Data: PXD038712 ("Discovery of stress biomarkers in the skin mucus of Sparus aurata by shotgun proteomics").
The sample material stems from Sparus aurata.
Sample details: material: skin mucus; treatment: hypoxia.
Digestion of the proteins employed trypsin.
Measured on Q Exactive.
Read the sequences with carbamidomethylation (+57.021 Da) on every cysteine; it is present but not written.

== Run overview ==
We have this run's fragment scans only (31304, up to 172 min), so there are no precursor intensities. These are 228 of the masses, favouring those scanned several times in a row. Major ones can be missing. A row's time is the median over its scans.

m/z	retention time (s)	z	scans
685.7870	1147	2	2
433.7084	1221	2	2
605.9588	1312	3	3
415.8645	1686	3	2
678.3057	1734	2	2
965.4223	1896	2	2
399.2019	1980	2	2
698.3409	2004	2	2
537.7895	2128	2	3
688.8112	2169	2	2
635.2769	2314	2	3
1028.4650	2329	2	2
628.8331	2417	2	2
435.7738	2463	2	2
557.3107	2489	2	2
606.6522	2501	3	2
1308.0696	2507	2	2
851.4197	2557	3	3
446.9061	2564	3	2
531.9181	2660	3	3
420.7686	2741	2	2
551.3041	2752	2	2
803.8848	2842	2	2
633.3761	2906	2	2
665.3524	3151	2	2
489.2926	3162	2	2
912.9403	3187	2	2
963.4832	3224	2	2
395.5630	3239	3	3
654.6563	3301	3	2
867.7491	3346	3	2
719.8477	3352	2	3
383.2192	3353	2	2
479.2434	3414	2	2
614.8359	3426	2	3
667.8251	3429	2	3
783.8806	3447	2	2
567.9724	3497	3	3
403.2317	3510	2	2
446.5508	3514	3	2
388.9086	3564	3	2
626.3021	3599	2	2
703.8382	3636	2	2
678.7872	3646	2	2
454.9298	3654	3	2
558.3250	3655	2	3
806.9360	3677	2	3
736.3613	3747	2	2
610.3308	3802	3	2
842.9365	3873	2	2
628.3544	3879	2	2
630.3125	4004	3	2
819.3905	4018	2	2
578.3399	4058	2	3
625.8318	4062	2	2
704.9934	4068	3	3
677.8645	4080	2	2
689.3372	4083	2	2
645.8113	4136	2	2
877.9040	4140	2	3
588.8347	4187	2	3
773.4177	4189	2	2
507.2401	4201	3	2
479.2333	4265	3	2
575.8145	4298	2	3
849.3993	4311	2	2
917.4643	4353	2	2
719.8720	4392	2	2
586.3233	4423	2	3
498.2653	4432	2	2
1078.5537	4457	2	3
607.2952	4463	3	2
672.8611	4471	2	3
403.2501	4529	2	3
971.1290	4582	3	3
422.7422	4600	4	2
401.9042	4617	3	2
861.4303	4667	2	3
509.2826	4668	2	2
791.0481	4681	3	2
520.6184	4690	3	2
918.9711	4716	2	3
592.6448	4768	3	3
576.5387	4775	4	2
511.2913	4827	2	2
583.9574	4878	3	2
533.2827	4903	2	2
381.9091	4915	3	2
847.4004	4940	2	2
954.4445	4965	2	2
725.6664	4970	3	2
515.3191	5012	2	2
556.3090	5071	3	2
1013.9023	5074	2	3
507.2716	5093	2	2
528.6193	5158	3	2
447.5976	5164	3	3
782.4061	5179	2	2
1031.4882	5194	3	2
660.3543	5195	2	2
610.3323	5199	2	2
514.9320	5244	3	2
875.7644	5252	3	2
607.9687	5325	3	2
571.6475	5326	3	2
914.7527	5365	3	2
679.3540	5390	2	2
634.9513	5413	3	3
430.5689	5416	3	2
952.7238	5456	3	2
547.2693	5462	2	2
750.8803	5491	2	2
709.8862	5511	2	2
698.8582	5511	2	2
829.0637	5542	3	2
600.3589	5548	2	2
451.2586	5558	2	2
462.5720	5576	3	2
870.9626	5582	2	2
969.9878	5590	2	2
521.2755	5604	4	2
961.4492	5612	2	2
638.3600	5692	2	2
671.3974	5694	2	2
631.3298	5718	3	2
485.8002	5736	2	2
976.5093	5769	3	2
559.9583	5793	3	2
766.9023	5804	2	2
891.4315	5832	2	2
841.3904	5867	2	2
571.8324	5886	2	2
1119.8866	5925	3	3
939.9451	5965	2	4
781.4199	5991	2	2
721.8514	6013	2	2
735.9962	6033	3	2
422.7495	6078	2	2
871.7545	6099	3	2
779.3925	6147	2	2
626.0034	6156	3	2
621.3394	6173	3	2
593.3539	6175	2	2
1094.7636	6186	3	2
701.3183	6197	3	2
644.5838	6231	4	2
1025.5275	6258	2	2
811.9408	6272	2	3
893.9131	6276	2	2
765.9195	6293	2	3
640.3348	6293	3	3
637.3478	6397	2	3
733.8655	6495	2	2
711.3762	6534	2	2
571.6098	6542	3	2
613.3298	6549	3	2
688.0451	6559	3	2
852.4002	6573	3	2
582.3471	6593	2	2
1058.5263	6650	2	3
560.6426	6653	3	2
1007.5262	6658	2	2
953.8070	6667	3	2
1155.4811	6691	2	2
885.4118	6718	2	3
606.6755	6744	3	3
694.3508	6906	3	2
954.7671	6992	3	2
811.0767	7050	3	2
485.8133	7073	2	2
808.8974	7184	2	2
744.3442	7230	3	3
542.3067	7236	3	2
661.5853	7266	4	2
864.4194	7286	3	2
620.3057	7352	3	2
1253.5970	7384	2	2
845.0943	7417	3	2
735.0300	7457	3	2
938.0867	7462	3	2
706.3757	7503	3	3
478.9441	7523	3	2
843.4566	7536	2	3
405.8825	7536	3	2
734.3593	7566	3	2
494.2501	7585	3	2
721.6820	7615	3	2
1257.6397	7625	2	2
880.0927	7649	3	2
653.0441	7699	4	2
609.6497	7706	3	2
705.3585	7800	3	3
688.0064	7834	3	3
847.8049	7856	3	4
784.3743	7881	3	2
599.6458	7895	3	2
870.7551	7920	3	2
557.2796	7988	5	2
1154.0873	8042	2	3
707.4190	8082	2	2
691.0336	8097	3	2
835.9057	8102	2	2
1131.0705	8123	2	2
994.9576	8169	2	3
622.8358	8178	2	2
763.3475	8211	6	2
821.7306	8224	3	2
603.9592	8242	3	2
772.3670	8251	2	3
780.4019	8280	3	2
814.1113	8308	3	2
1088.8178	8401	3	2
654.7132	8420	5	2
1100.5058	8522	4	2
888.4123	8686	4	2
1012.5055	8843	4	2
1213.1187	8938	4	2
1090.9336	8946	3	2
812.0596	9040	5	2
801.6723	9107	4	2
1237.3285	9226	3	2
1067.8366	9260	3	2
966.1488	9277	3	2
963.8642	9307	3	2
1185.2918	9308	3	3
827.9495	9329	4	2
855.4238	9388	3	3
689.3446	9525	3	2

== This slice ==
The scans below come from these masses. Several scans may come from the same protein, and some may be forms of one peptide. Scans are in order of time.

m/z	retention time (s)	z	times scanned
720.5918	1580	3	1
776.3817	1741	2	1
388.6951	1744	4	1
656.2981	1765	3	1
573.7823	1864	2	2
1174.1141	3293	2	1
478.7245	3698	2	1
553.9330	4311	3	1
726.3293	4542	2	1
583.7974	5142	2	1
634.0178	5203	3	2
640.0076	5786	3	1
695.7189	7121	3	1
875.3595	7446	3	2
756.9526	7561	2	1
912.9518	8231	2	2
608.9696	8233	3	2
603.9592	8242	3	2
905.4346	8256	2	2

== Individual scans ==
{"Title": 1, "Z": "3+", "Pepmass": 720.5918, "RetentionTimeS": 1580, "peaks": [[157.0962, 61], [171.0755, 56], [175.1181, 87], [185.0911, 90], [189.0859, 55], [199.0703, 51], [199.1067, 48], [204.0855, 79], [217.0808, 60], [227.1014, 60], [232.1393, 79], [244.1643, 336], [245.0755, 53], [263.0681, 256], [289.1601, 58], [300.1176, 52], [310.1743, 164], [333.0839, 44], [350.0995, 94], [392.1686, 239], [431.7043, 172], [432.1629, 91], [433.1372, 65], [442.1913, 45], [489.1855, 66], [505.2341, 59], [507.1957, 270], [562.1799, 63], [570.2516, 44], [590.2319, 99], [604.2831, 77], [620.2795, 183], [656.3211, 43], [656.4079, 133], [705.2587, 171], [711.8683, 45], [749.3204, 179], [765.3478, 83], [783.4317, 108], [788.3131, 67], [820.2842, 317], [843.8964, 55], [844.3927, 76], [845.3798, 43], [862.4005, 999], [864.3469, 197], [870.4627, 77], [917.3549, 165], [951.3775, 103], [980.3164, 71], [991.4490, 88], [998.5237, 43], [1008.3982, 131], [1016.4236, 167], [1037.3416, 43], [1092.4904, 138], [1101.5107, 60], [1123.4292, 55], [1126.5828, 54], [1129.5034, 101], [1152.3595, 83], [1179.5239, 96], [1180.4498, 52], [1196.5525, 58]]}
Peak annotations: 175.1181 = y1, 232.1393 = y2, 333.0839 = internal CDG, 392.1686 = y3, 432.1629 = b3, 489.1855 = b4, 507.1957 = y4, 590.2319 = b5, 620.2795 = y5, 705.2587 = b6, 749.3204 = y6, 820.2842 = b7, 864.3469 = y7, 951.3775 = y8, 980.3164 = b8, 1008.3982 = y9, 1037.3416 = b9, 1123.4292 = y10, 1152.3595 = b10, 1180.4498 = y11
Best match: RCDGTDDCGDGSDELDCGR
Probability correct: 0.99

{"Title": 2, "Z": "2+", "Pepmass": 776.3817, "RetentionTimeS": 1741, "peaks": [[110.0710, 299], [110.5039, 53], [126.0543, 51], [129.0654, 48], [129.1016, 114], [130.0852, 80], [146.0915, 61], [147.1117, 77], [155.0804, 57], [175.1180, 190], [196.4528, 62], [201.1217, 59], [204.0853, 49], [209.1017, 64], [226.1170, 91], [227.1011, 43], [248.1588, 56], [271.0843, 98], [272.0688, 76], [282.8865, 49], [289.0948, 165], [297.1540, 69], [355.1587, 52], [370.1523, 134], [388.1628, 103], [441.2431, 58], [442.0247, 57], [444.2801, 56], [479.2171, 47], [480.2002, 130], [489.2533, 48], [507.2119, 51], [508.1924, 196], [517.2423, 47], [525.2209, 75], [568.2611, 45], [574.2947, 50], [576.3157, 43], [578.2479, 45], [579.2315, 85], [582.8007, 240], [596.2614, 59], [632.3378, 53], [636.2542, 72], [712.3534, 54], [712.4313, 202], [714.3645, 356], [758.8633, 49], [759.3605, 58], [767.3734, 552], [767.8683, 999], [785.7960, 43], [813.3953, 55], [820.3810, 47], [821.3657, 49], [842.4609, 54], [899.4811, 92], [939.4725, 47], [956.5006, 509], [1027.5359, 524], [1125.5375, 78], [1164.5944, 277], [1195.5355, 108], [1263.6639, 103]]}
Peak annotations: 110.0710 = imm(H), 129.0654 = internal AG, 175.1180 = y1, 209.1017 = internal HA, 226.1170 = internal PQ, 271.0843 = b2-H2O, 272.0688 = b2-NH3, 289.0948 = b2, 370.1523 = b3-H2O, 388.1628 = b3, 489.2533 = y3, 507.2119 = b4-H2O, 508.1924 = b4-NH3, 525.2209 = b4, 568.2611 = a5, 578.2479 = b5-H2O, 579.2315 = b5-NH3, 582.8007 = y10++, 596.2614 = b5, 632.3378 = y11++, 636.2542 = b6-NH3, 712.3534 = y12++, 714.3645 = y5, 767.3734 = prec-H2O++, 767.8683 = prec-NH3++, 820.3810 = b8-H2O, 821.3657 = b8-NH3, 842.4609 = y6, 899.4811 = y7, 939.4725 = y8-NH3, 956.5006 = y8, 1027.5359 = y9, 1164.5944 = y10, 1263.6639 = y11
Best match: QCVHAGGKPQQWR
Probability correct: 0.99

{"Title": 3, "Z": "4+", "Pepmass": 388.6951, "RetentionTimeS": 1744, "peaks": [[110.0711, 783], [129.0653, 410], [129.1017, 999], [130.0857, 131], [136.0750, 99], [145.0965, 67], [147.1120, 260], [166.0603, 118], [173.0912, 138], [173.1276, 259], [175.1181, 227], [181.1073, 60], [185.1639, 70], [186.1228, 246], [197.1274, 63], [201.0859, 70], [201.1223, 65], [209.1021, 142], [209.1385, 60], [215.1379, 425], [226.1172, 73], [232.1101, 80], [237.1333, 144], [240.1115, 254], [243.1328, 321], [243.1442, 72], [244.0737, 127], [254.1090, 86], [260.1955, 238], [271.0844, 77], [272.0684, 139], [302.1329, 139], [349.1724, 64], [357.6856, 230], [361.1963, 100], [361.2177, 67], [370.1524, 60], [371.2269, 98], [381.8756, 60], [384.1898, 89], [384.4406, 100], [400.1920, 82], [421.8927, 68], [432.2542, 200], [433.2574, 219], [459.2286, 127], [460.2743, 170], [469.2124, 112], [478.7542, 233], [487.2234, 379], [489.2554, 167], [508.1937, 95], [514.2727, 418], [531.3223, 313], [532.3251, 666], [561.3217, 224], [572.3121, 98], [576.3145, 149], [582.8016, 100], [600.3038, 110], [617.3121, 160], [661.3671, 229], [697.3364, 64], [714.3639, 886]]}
The same neutral mass as scan 2, in a different charge state and at about the same time. Recurring here: that scan's y1, y3, y5 and y10++.
Peak annotations: 110.0711 = imm(H), 175.1181 = y1, 243.1442 = internal GGK, 254.1090 = b4-H2O++, 271.0844 = b2-H2O, 272.0684 = b2-NH3, 349.1724 = y5-NH3++, 357.6856 = y5++, 361.1963 = y2, 370.1524 = b3-H2O, 384.1898 = prec-H2O++++, 384.4406 = prec-NH3++++, 421.8927 = y11+++, 478.7542 = y8++, 489.2554 = y3, 508.1937 = b4-NH3, 514.2727 = y9++, 582.8016 = y10++, 617.3121 = y4, 697.3364 = y5-NH3, 714.3639 = y5
Best match: QCVHAGGKPQQWR
Probability correct: 0.99

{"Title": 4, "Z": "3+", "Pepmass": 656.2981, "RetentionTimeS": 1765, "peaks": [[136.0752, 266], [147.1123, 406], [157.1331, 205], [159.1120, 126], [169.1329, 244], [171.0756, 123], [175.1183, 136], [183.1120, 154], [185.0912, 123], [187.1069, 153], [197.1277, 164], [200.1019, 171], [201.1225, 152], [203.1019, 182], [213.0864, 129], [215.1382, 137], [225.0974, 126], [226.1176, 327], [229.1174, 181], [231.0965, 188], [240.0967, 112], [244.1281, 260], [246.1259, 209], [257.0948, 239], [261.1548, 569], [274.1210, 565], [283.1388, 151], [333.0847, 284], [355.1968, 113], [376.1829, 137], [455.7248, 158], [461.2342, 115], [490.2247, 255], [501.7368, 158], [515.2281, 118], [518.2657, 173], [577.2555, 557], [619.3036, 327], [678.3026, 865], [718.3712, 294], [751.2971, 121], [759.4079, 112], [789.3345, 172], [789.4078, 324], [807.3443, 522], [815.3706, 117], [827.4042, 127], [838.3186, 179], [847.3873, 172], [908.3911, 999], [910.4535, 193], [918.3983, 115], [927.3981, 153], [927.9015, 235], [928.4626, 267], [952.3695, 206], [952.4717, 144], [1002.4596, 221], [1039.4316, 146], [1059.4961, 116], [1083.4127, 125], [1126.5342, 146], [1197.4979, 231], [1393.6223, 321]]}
Peak annotations: 147.1123 = y1, 169.1329 = internal PV-CO, 197.1277 = internal PV, 203.1019 = internal TE-CO, 213.0864 = internal TE-H2O, 231.0965 = internal TE, 244.1281 = y2-NH3, 246.1259 = a2, 261.1548 = y2, 274.1210 = b2, 333.0847 = internal CGD, 355.1968 = internal PVGT, 376.1829 = y3, 455.7248 = b9-H2O++, 490.2247 = y4, 577.2555 = y5, 678.3026 = y6, 789.3345 = y7-H2O, 807.3443 = y7, 827.4042 = b8, 847.3873 = y16++, 908.3911 = y8, 918.3983 = y17-H2O++, 927.3981 = y17++, 927.9015 = y17++ isotope, 1039.4316 = y9, 1059.4961 = b10, 1197.4979 = y11, 1393.6223 = y13
Best match: LCGDKPVGTMTETSNDNK
Probability correct: 0.99

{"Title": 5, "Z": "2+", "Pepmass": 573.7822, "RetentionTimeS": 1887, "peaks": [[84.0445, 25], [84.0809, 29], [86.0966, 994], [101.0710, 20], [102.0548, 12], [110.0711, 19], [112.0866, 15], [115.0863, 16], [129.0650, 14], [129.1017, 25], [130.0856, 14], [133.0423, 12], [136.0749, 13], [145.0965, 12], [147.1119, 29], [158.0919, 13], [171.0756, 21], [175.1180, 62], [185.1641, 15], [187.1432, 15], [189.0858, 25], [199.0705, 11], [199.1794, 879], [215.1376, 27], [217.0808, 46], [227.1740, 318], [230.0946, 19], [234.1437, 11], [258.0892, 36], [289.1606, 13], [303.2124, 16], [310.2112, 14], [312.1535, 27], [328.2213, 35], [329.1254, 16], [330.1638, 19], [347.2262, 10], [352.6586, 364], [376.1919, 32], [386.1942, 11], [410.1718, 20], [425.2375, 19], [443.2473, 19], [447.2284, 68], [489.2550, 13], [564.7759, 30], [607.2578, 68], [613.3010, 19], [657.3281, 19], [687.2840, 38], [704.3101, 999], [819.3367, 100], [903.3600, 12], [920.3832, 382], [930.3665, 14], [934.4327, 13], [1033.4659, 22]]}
Peak annotations: 86.0966 = imm(L/I), 112.0866 = imm(R-NH3), 133.0423 = imm(C(cam)), 158.0919 = y1-NH3, 175.1180 = y1, 187.1432 = internal IT-CO, 189.0858 = internal TD-CO, 199.0705 = internal TD-H2O, 199.1794 = a2, 215.1376 = internal IT, 217.0808 = internal TD, 227.1740 = b2, 230.0946 = internal PC-CO, 258.0892 = internal PC, 289.1606 = y2, 310.2112 = b3-H2O, 312.1535 = internal ITD-H2O, 328.2213 = b3, 329.1254 = internal PCA, 330.1638 = internal ITD, 352.6586 = y6++, 376.1919 = y3, 410.1718 = y7++, 425.2375 = b4-H2O, 443.2473 = b4, 447.2284 = y4, 564.7759 = prec-H2O++, 607.2578 = y5, 687.2840 = y6-NH3, 704.3101 = y6, 819.3367 = y7, 903.3600 = y8-NH3, 920.3832 = y8, 1033.4659 = y9
Best match: LITDPCASNR
Probability correct: 0.99

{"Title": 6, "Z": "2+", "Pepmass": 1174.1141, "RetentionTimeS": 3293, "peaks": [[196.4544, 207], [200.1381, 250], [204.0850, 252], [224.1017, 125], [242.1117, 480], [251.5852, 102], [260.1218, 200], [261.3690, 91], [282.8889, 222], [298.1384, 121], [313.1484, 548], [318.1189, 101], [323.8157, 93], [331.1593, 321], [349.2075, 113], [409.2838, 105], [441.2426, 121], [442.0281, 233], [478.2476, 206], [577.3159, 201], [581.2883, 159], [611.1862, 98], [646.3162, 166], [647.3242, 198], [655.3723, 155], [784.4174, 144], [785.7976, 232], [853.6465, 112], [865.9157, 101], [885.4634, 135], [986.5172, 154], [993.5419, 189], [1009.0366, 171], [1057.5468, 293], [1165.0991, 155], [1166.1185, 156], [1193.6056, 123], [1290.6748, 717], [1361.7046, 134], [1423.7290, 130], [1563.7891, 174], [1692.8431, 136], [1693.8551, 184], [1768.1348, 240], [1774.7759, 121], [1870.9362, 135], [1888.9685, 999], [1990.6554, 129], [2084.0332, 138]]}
Peak annotations: 200.1381 = internal AK, 242.1117 = b3-H2O, 260.1218 = b3, 298.1384 = internal APE, 313.1484 = b4-H2O, 331.1593 = b4, 349.2075 = y3, 441.2426 = b5-H2O, 478.2476 = y4, 577.3159 = y5, 655.3723 = b7, 784.4174 = b8, 885.4634 = b9, 986.5172 = b10, 993.5419 = y9, 1009.0366 = y19++, 1057.5468 = b11, 1165.0991 = prec-H2O++, 1193.6056 = y11, 1290.6748 = y12, 1361.7046 = y13, 1563.7891 = y15, 1692.8431 = y16, 1693.8551 = y16 isotope, 1870.9362 = y18-H2O, 1888.9685 = y18
Best match: GTTAKPVETTAPEATTLTVETTK
Probability correct: 0.99

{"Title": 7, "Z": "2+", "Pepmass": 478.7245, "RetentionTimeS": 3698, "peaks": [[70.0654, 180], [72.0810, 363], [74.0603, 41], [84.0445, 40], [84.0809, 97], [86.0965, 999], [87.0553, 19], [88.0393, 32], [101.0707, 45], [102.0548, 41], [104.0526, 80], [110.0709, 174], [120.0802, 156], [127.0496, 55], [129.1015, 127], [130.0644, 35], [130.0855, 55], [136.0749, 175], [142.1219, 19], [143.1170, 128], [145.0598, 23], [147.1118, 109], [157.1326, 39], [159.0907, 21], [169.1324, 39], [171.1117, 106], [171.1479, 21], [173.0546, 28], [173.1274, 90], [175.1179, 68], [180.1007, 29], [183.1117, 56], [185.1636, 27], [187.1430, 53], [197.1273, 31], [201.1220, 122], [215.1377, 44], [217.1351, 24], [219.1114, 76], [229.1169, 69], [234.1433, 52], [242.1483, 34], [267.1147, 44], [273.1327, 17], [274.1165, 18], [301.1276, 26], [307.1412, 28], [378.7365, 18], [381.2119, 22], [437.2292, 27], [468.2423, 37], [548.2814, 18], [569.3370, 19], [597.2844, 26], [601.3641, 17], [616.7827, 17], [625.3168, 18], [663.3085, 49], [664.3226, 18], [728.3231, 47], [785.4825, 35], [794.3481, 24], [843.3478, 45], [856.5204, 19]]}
Peak annotations: 84.0445 = imm(E-H2O), 84.0809 = imm(K-NH3), 86.0965 = imm(L/I), 88.0393 = imm(D), 102.0548 = imm(E), 104.0526 = imm(M), 120.0802 = imm(F), 129.1015 = y1-H2O, 130.0855 = y1-NH3, 147.1118 = y1, 201.1220 = a2, 229.1169 = b2, 234.1433 = y2, 381.2119 = y3, 468.2423 = y4, 597.2844 = y5, 728.3231 = y6, 843.3478 = y7
Best match: LDMESFSK
Probability correct: 0.99

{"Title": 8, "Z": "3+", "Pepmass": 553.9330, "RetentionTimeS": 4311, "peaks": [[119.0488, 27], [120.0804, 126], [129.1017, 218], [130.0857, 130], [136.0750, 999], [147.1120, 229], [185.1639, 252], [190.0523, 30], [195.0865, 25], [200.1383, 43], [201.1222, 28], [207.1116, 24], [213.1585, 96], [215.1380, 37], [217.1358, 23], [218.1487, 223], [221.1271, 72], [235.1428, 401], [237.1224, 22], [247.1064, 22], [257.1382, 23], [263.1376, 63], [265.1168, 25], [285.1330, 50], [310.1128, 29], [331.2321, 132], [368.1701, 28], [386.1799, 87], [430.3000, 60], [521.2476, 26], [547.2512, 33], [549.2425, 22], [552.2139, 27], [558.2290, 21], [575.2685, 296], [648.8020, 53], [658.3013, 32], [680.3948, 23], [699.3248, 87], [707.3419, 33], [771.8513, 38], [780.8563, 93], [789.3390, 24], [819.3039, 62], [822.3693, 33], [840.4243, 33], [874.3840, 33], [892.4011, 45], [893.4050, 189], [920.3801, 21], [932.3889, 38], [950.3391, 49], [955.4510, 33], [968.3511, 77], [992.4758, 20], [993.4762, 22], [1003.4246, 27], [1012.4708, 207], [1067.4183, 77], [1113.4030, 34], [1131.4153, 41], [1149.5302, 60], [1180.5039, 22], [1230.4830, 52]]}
Peak annotations: 120.0804 = imm(F), 129.1017 = y1-H2O, 130.0857 = y1-NH3, 136.0750 = imm(Y), 147.1120 = y1, 185.1639 = internal VL-CO, 195.0865 = internal HG, 200.1383 = y2-H2O, 201.1222 = y2-NH3, 213.1585 = internal VL, 218.1487 = y2, 235.1428 = a2, 237.1224 = internal YT-CO, 247.1064 = internal YT-H2O, 257.1382 = internal FH-CO, 263.1376 = b2, 265.1168 = internal YT, 285.1330 = internal FH, 310.1128 = internal HGD, 331.2321 = y3, 368.1701 = internal TFH-H2O, 386.1799 = internal TFH, 430.3000 = y4, 549.2425 = internal YTFH, 575.2685 = y10++, 648.8020 = y11++, 680.3948 = y6, 699.3248 = y12++, 771.8513 = y13-H2O++, 780.8563 = y13++, 840.4243 = y7, 955.4510 = y8, 1012.4708 = y9, 1067.4183 = b9, 1149.5302 = y10, 1230.4830 = b10
Best match: VYTFHGDCSYVLAK
Probability correct: 0.99

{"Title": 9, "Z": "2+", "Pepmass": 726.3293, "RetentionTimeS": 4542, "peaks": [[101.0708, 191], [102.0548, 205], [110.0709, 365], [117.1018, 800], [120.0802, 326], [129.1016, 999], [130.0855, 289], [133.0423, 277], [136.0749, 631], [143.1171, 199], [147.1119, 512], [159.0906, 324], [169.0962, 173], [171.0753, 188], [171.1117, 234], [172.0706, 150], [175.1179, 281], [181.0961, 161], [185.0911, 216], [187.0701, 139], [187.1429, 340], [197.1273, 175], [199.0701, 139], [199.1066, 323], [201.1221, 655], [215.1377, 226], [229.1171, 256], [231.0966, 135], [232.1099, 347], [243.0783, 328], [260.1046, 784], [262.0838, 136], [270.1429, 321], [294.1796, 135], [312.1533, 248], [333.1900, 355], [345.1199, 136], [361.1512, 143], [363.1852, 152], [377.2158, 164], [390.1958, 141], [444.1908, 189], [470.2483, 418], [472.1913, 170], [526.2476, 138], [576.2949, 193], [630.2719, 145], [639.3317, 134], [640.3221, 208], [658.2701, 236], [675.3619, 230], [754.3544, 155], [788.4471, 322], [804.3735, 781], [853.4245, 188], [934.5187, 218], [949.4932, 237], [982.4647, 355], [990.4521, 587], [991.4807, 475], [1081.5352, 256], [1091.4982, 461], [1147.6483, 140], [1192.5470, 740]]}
Peak annotations: 110.0709 = imm(H), 129.1016 = y1-H2O, 130.0855 = y1-NH3, 133.0423 = imm(C(cam)), 136.0749 = imm(Y), 147.1119 = y1, 159.0906 = imm(W), 232.1099 = a2, 260.1046 = b2, 333.1900 = y2, 361.1512 = b3, 444.1908 = b4-H2O, 470.2483 = y3, 472.1913 = internal GNYH, 630.2719 = b5-H2O, 804.3735 = y6, 990.4521 = y7, 1091.4982 = y8, 1192.5470 = y9
Best match: VCTTWGNYHWK
Probability correct: 0.99

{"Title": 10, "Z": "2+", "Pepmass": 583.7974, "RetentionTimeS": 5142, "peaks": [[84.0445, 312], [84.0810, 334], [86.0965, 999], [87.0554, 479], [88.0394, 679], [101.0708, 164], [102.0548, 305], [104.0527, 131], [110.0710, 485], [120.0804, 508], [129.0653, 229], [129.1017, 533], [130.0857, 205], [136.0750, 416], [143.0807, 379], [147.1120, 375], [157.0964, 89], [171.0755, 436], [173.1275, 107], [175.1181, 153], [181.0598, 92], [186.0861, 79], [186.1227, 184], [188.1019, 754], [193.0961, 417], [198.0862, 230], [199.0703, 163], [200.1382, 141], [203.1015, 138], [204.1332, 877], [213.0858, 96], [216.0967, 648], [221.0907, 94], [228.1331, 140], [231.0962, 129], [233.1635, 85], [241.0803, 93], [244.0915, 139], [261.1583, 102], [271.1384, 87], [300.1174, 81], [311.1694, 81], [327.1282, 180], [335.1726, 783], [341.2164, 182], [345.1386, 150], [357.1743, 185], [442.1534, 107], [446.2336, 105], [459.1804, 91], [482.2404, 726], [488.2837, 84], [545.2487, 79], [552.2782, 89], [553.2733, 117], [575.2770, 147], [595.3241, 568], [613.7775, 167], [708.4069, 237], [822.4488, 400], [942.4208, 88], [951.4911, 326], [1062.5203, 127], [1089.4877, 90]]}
Peak annotations: 84.0445 = imm(E-H2O), 84.0810 = imm(K-NH3), 86.0965 = imm(L/I), 87.0554 = a1, 102.0548 = imm(E), 104.0527 = imm(M), 120.0804 = imm(F), 129.1017 = y1-H2O, 130.0857 = y1-NH3, 147.1120 = y1, 186.1227 = y2-H2O, 188.1019 = a2, 198.0862 = b2-H2O, 199.0703 = b2-NH3, 200.1382 = internal NI-CO, 203.1015 = internal TE-CO, 204.1332 = y2, 213.0858 = internal TE-H2O, 216.0967 = b2, 228.1331 = internal NI, 231.0962 = internal TE, 233.1635 = internal LF-CO, 244.0915 = internal EN, 261.1583 = internal LF, 327.1282 = b3-H2O, 335.1726 = y3, 341.2164 = internal NIL, 345.1386 = b3, 357.1743 = internal ENI, 442.1534 = b4-NH3, 459.1804 = b4, 482.2404 = y4, 488.2837 = internal NILF, 575.2770 = prec-NH3++, 595.3241 = y5, 708.4069 = y6, 822.4488 = y7, 951.4911 = y8
Best match: NTENILFMGK
Probability correct: 0.99

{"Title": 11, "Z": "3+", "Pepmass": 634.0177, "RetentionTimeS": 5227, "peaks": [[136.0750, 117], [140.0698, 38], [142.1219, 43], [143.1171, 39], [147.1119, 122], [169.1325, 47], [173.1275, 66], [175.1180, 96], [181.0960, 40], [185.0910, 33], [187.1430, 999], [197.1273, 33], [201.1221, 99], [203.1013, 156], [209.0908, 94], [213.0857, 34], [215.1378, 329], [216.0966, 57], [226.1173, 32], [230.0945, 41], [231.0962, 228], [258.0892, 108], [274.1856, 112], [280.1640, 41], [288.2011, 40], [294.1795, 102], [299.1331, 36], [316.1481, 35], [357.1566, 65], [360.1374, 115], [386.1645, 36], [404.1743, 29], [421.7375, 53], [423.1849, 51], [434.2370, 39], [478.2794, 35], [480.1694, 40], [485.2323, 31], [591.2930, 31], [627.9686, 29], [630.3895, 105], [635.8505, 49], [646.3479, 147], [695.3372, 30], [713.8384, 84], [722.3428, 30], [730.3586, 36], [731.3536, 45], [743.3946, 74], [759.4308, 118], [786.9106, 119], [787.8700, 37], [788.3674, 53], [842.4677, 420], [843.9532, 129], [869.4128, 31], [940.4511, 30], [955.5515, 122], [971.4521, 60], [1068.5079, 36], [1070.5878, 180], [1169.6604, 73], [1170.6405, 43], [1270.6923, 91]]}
Peak annotations: -
Best match: no confident match

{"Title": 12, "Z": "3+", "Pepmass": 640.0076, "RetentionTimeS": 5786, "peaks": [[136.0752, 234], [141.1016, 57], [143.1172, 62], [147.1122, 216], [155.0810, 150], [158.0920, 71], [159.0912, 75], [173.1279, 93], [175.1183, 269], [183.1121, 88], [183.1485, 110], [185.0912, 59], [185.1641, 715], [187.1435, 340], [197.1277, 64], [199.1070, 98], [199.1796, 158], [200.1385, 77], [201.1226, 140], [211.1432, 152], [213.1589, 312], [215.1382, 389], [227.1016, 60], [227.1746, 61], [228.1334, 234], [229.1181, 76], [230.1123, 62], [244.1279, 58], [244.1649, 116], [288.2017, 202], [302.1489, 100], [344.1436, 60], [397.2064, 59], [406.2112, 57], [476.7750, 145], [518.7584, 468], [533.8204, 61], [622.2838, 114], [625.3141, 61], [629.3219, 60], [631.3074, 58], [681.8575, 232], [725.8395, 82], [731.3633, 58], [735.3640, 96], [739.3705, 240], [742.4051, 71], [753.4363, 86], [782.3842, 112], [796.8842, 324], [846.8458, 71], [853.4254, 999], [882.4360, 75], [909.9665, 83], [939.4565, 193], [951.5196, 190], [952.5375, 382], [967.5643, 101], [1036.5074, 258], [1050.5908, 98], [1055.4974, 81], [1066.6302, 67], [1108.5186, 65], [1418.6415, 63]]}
Peak annotations: 136.0752 = imm(Y), 158.0920 = y1-NH3, 175.1183 = y1, 185.1641 = a2, 213.1589 = b2, 288.2017 = y2, 344.1436 = internal LDD, 625.3141 = y11++, 681.8575 = y12++, 731.3633 = y7, 739.3705 = y13++, 796.8842 = y14++, 853.4254 = y15++, 909.9665 = y16++
Best match: VILDDLQAYRGAGEEIR
Probability correct: 0.99

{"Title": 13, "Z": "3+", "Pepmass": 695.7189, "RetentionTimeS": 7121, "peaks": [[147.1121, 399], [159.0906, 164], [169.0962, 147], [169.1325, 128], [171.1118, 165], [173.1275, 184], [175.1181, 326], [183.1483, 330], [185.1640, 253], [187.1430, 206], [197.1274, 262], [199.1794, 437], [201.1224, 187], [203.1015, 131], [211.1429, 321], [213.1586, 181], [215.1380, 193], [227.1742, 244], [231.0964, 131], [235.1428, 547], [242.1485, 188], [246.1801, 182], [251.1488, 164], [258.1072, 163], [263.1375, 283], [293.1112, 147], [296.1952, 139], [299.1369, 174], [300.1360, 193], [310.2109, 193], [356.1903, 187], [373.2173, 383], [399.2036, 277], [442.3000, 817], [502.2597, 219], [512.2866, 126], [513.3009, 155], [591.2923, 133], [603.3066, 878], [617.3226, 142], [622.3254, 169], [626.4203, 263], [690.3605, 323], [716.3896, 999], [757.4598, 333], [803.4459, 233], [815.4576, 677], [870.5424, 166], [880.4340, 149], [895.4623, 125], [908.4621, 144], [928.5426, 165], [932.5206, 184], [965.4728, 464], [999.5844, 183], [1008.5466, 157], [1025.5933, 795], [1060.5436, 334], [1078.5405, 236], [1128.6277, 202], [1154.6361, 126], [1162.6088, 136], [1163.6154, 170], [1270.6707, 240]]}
Peak annotations: 175.1181 = y1, 300.1360 = internal PAM, 310.2109 = internal PLV, 356.1903 = y3-NH3, 373.2173 = y3, 399.2036 = internal PAMV, 502.2597 = y4, 512.2866 = internal PAMVI, 513.3009 = y9++, 591.2923 = b5, 603.3066 = y5, 690.3605 = b6, 716.3896 = y6, 803.4459 = b7, 815.4576 = y7, 928.5426 = y8, 1025.5933 = y9, 1060.5436 = b9, 1154.6361 = y10, 1270.6707 = b11
Best match: KYPAMVIQEPLVLTEPTR
Probability correct: 0.99

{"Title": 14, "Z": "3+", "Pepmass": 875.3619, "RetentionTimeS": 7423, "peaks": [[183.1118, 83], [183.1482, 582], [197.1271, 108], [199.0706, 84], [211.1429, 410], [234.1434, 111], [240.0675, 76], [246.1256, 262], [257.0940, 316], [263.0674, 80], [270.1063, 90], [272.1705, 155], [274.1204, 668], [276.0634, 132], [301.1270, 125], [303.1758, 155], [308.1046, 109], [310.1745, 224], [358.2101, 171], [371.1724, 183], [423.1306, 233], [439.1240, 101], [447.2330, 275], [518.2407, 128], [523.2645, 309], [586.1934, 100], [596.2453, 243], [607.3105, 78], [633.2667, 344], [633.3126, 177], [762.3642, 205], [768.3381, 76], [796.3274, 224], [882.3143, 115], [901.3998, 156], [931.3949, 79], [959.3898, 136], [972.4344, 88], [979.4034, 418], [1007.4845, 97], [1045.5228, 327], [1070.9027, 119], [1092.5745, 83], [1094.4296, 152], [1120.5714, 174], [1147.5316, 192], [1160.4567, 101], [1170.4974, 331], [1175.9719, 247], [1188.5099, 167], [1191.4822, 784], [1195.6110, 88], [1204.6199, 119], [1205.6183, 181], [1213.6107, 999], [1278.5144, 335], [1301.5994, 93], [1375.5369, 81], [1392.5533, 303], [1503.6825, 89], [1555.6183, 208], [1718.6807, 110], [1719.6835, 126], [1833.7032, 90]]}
Peak annotations: 246.1256 = a2, 270.1063 = internal PDG, 274.1204 = b2, 310.1745 = y2, 358.2101 = internal PIF, 371.1724 = b3, 423.1306 = internal FCD, 439.1240 = internal CDY, 447.2330 = y3, 518.2407 = internal CPIF, 586.1934 = internal FCDY, 596.2453 = y9++, 633.2667 = internal PIFCD, 633.3126 = y4, 796.3274 = internal PIFCDY, 979.4034 = y7, 1070.9027 = y16++, 1094.4296 = y8, 1175.9719 = y18++, 1191.4822 = y9, 1278.5144 = y10, 1375.5369 = y11-NH3, 1392.5533 = y11, 1555.6183 = y12, 1718.6807 = y13, 1719.6835 = y13 isotope, 1833.7032 = y14
Best match: LCPIFCDYYNSPDGCEWHYK
Probability correct: 0.99

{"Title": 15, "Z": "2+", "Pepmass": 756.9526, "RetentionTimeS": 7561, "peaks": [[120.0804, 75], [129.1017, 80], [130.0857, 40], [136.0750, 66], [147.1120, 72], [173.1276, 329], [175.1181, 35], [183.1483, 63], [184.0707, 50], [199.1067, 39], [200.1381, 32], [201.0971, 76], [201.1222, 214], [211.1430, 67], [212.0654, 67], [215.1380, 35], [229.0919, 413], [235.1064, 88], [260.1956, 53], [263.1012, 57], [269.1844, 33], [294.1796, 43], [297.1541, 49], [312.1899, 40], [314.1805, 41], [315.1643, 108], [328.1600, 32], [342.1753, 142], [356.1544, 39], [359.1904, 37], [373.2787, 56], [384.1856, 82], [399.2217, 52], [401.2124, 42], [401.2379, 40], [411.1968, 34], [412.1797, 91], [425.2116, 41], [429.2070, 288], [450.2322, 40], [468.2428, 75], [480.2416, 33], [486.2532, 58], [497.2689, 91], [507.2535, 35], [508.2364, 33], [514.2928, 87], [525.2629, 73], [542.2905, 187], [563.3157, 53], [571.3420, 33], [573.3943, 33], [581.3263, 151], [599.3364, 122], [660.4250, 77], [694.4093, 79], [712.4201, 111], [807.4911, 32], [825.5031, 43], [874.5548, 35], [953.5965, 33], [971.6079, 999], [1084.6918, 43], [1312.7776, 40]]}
Peak annotations: 129.1017 = y1-H2O, 130.0857 = y1-NH3, 147.1120 = y1, 173.1276 = a2, 183.1483 = internal IP-CO, 199.1067 = internal PT, 201.0971 = internal NN-CO, 201.1222 = b2, 211.1430 = internal IP, 215.1380 = internal TI, 229.0919 = internal NN, 260.1956 = y2, 294.1796 = internal IPT-H2O, 297.1541 = b3-H2O, 312.1899 = internal IPT, 315.1643 = b3, 328.1600 = internal VNN, 342.1753 = internal NNI, 373.2787 = y3, 399.2217 = internal PTIS, 401.2124 = a4, 401.2379 = internal ISSI, 411.1968 = b4-H2O, 412.1797 = b4-NH3, 429.2070 = b4, 486.2532 = internal PTISS, 514.2928 = a5, 525.2629 = b5-NH3, 542.2905 = b5, 573.3943 = y5, 599.3364 = internal PTISSI, 660.4250 = y6, 874.5548 = y8, 953.5965 = y9-H2O, 971.6079 = y9, 1084.6918 = y10, 1312.7776 = y12
Best match: TVNNIPTISSIILK
Probability correct: 0.99

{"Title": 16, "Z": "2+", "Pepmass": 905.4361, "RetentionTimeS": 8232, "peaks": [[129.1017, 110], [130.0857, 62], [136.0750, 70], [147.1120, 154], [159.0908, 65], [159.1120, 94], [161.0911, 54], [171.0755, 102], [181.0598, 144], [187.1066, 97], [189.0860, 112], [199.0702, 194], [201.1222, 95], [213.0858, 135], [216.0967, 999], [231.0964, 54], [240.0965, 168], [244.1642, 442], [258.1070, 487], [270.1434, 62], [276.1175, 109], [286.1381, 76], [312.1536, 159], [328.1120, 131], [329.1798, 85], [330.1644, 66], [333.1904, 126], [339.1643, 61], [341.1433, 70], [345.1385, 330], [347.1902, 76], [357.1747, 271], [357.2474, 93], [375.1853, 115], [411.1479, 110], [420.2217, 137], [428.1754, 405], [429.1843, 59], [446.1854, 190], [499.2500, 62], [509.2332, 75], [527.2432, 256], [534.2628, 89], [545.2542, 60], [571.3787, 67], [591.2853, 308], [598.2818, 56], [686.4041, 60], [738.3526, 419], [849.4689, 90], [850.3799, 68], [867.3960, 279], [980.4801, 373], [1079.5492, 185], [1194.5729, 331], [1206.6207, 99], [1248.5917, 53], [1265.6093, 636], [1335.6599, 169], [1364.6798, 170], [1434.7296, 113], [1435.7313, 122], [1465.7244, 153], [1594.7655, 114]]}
Peak annotations: 129.1017 = y1-H2O, 130.0857 = y1-NH3, 147.1120 = y1, 159.0908 = imm(W), 199.0702 = b2-NH3, 201.1222 = internal TV, 213.0858 = internal ET-H2O, 216.0967 = b2, 231.0964 = internal ET, 240.0965 = internal QE-H2O, 258.1070 = internal QE, 286.1381 = internal VAD, 312.1536 = internal ETV-H2O, 328.1120 = b3-NH3, 330.1644 = internal ETV, 333.1904 = y2, 345.1385 = b3, 420.2217 = y3, 428.1754 = b4-H2O, 446.1854 = b4, 527.2432 = b5-H2O, 534.2628 = y4, 545.2542 = b5, 591.2853 = y5, 598.2818 = b6-H2O, 738.3526 = y6, 867.3960 = y7, 980.4801 = y8, 1079.5492 = y9, 1194.5729 = y10, 1248.5917 = y11-NH3, 1265.6093 = y11, 1364.6798 = y12, 1465.7244 = y13, 1594.7655 = y14
Best match: SQETVADVLEFGNSWK
Probability correct: 0.99

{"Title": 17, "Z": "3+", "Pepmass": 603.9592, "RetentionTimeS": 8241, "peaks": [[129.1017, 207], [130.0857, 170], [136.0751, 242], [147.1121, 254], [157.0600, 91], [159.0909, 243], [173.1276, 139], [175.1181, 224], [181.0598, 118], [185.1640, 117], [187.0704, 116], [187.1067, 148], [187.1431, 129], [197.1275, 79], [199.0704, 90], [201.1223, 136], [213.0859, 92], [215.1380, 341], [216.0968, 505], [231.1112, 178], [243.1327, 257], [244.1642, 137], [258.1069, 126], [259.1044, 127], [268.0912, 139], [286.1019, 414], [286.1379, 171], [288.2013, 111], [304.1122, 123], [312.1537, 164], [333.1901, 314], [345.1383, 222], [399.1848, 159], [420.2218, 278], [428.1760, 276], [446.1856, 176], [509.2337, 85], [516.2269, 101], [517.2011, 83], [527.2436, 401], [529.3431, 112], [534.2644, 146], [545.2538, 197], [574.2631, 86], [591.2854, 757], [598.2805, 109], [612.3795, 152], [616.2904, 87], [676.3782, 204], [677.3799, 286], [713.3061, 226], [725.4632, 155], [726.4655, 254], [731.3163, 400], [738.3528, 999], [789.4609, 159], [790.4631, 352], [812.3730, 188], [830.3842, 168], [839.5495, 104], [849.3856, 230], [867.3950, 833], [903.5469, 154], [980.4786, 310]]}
The same neutral mass as scan 16, at another charge and at about the same time. Shared peaks include that scan's y1, y2, y3, y4, y5, y6, y7 and y8.
Peak annotations: 129.1017 = y1-H2O, 130.0857 = y1-NH3, 147.1121 = y1, 159.0909 = imm(W), 173.1276 = internal TV-CO, 187.0704 = internal AD, 199.0704 = b2-NH3, 201.1223 = internal TV, 215.1380 = internal LE-CO, 216.0968 = b2, 243.1327 = internal LE, 258.1069 = internal QE, 259.1044 = internal GNS, 286.1379 = internal VAD, 333.1901 = y2, 345.1383 = b3, 420.2218 = y3, 428.1760 = b4-H2O, 446.1856 = b4, 527.2436 = b5-H2O, 534.2644 = y4, 545.2538 = b5, 574.2631 = y5-NH3, 591.2854 = y5, 598.2805 = prec-NH3+++, 616.2904 = b6, 713.3061 = b7-H2O, 731.3163 = b7, 738.3528 = y6, 812.3730 = b8-H2O, 830.3842 = b8, 849.3856 = y7-H2O, 867.3950 = y7, 980.4786 = y8
Best match: SQETVADVLEFGNSWK
Probability correct: 0.99

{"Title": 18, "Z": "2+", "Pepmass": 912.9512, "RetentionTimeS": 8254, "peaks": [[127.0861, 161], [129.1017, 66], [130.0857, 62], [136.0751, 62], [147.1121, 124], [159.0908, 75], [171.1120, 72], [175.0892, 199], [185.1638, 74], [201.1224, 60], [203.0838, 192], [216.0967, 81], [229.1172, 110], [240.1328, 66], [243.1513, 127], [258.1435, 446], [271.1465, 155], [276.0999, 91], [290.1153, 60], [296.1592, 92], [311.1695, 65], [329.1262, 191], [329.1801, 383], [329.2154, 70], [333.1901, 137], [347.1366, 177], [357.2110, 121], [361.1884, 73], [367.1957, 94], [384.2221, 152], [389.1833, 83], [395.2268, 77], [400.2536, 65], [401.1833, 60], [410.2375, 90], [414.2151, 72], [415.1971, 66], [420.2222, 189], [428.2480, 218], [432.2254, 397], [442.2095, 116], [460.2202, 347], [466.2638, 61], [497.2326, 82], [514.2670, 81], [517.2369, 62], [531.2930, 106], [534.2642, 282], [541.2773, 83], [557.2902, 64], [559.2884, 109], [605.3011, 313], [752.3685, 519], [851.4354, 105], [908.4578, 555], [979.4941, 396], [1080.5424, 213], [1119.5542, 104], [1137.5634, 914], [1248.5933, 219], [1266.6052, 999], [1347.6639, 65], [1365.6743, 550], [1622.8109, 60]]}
Peak annotations: 129.1017 = y1-H2O, 130.0857 = y1-NH3, 147.1121 = y1, 159.0908 = imm(W), 171.1120 = internal GL, 175.0892 = a2, 201.1224 = internal VE-CO, 203.0838 = b2, 229.1172 = internal VE, 240.1328 = internal SGL-H2O, 258.1435 = internal SGL, 276.0999 = internal MSG, 290.1153 = b3, 329.1262 = b4-H2O, 329.1801 = internal TAGV, 333.1901 = y2, 347.1366 = b4, 357.2110 = internal SGLV, 389.1833 = internal MSGL, 420.2222 = y3, 432.2254 = a5, 442.2095 = b5-H2O, 460.2202 = b5, 517.2369 = y4-NH3, 531.2930 = a6, 534.2642 = y4, 541.2773 = b6-H2O, 559.2884 = b6, 605.3011 = y5, 752.3685 = y6, 851.4354 = y7, 908.4578 = y8, 979.4941 = y9, 1080.5424 = y10, 1119.5542 = y11-H2O, 1137.5634 = y11, 1248.5933 = y12-H2O, 1266.6052 = y12, 1347.6639 = y13-H2O, 1365.6743 = y13, 1622.8109 = y16
Best match: AMSGLVEGTAGVFANSWK
Probability correct: 0.99

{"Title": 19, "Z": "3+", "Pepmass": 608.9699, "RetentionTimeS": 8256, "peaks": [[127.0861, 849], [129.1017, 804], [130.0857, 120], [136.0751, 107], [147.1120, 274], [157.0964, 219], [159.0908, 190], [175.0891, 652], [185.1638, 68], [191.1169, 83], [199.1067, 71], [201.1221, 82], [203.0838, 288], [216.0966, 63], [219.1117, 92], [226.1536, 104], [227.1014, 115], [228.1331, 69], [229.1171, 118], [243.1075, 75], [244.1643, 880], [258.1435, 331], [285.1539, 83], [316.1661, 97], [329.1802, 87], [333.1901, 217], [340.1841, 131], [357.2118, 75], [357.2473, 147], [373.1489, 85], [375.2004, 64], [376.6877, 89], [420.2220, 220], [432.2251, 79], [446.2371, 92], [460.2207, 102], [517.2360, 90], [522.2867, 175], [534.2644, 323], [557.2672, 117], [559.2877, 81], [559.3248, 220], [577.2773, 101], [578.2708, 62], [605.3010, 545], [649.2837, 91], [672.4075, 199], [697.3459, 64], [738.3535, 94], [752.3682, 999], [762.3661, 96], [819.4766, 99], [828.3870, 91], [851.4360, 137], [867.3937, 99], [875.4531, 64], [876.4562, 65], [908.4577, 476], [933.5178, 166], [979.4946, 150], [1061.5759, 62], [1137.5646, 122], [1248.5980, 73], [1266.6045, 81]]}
Same neutral mass as scan 18, in a different charge state and at about the same time. The peaks in common include that scan's y4, y5, y6, y7, y8, y9, y11 and y12.
Peak annotations: 129.1017 = y1-H2O, 130.0857 = y1-NH3, 147.1120 = y1, 157.0964 = internal GV, 159.0908 = imm(W), 175.0891 = a2, 191.1169 = internal FA-CO, 201.1221 = internal VE-CO, 203.0838 = b2, 219.1117 = internal FA, 228.1331 = internal AGV, 229.1171 = internal VE, 258.1435 = internal SGL, 316.1661 = y2-NH3, 329.1802 = internal TAGV, 333.1901 = y2, 357.2118 = internal SGLV, 375.2004 = internal AGVF, 376.6877 = y6++, 420.2220 = y3, 432.2251 = a5, 460.2207 = b5, 517.2360 = y4-NH3, 534.2644 = y4, 559.2877 = b6, 605.3010 = y5, 752.3682 = y6, 828.3870 = b9-H2O, 851.4360 = y7, 908.4577 = y8, 979.4946 = y9, 1137.5646 = y11, 1248.5980 = y12-H2O, 1266.6045 = y12
Best match: AMSGLVEGTAGVFANSWK
Probability correct: 0.99

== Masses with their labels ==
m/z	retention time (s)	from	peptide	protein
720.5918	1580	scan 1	RCDGTDDCGDGSDELDCGR	st14a
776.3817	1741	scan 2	QCVHAGGKPQQWR	VWFD domain-containing protein (A0A671UB16)
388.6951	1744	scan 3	QCVHAGGKPQQWR	VWFD domain-containing protein (A0A671UB16)
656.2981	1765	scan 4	LCGDKPVGTMTETSNDNK	st14a
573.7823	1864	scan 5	LITDPCASNR	VWFD domain-containing protein (A0A671UB16)
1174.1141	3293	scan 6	GTTAKPVETTAPEATTLTVETTK	VWFD domain-containing protein (A0A671UB16)
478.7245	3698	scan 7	LDMESFSK	VWFD domain-containing protein (A0A671UB16)
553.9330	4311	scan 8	VYTFHGDCSYVLAK	VWFD domain-containing protein (A0A671UB16)
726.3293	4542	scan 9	VCTTWGNYHWK	VWFD domain-containing protein (A0A671UB16)
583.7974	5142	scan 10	NTENILFMGK	Thyroxine-binding globulin (A0A671VW10)
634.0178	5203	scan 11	unlabelled	-
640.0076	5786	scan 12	VILDDLQAYRGAGEEIR	Family with sequence similarity 49 member Ba (A0A671USI8)
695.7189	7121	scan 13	KYPAMVIQEPLVLTEPTR	DMGDH
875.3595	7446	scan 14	LCPIFCDYYNSPDGCEWHYK	VWFD domain-containing protein (A0A671UB16)
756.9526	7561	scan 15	TVNNIPTISSIILK	VWFD domain-containing protein (A0A671UB16)
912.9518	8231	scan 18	AMSGLVEGTAGVFANSWK	VWFD domain-containing protein (A0A671UB16)
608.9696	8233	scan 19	AMSGLVEGTAGVFANSWK	VWFD domain-containing protein (A0A671UB16)
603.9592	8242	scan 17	SQETVADVLEFGNSWK	VWFD domain-containing protein (A0A671UB16)
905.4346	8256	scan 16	SQETVADVLEFGNSWK	VWFD domain-containing protein (A0A671UB16)

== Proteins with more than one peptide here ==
- Scans 1 and 4: 2 peptides of Suppressor of tumorigenicity 14 protein homolog (st14a, A0A671XMG9). These scans cover residues 403-420 and 539-557 of its 848 residues.
- Scans 2, 3, 5, 6, 7, 8, 9, 14, 15, 16, 17, 18 and 19: 10 peptides of VWFD domain-containing protein (A0A671UB16). These scans cover residues 34-44, 80-93, 182-189, 216-228, 348-361, 466-483, 926-941, 951-960, 1035-1054 and 1255-1277 of its 1468 residues.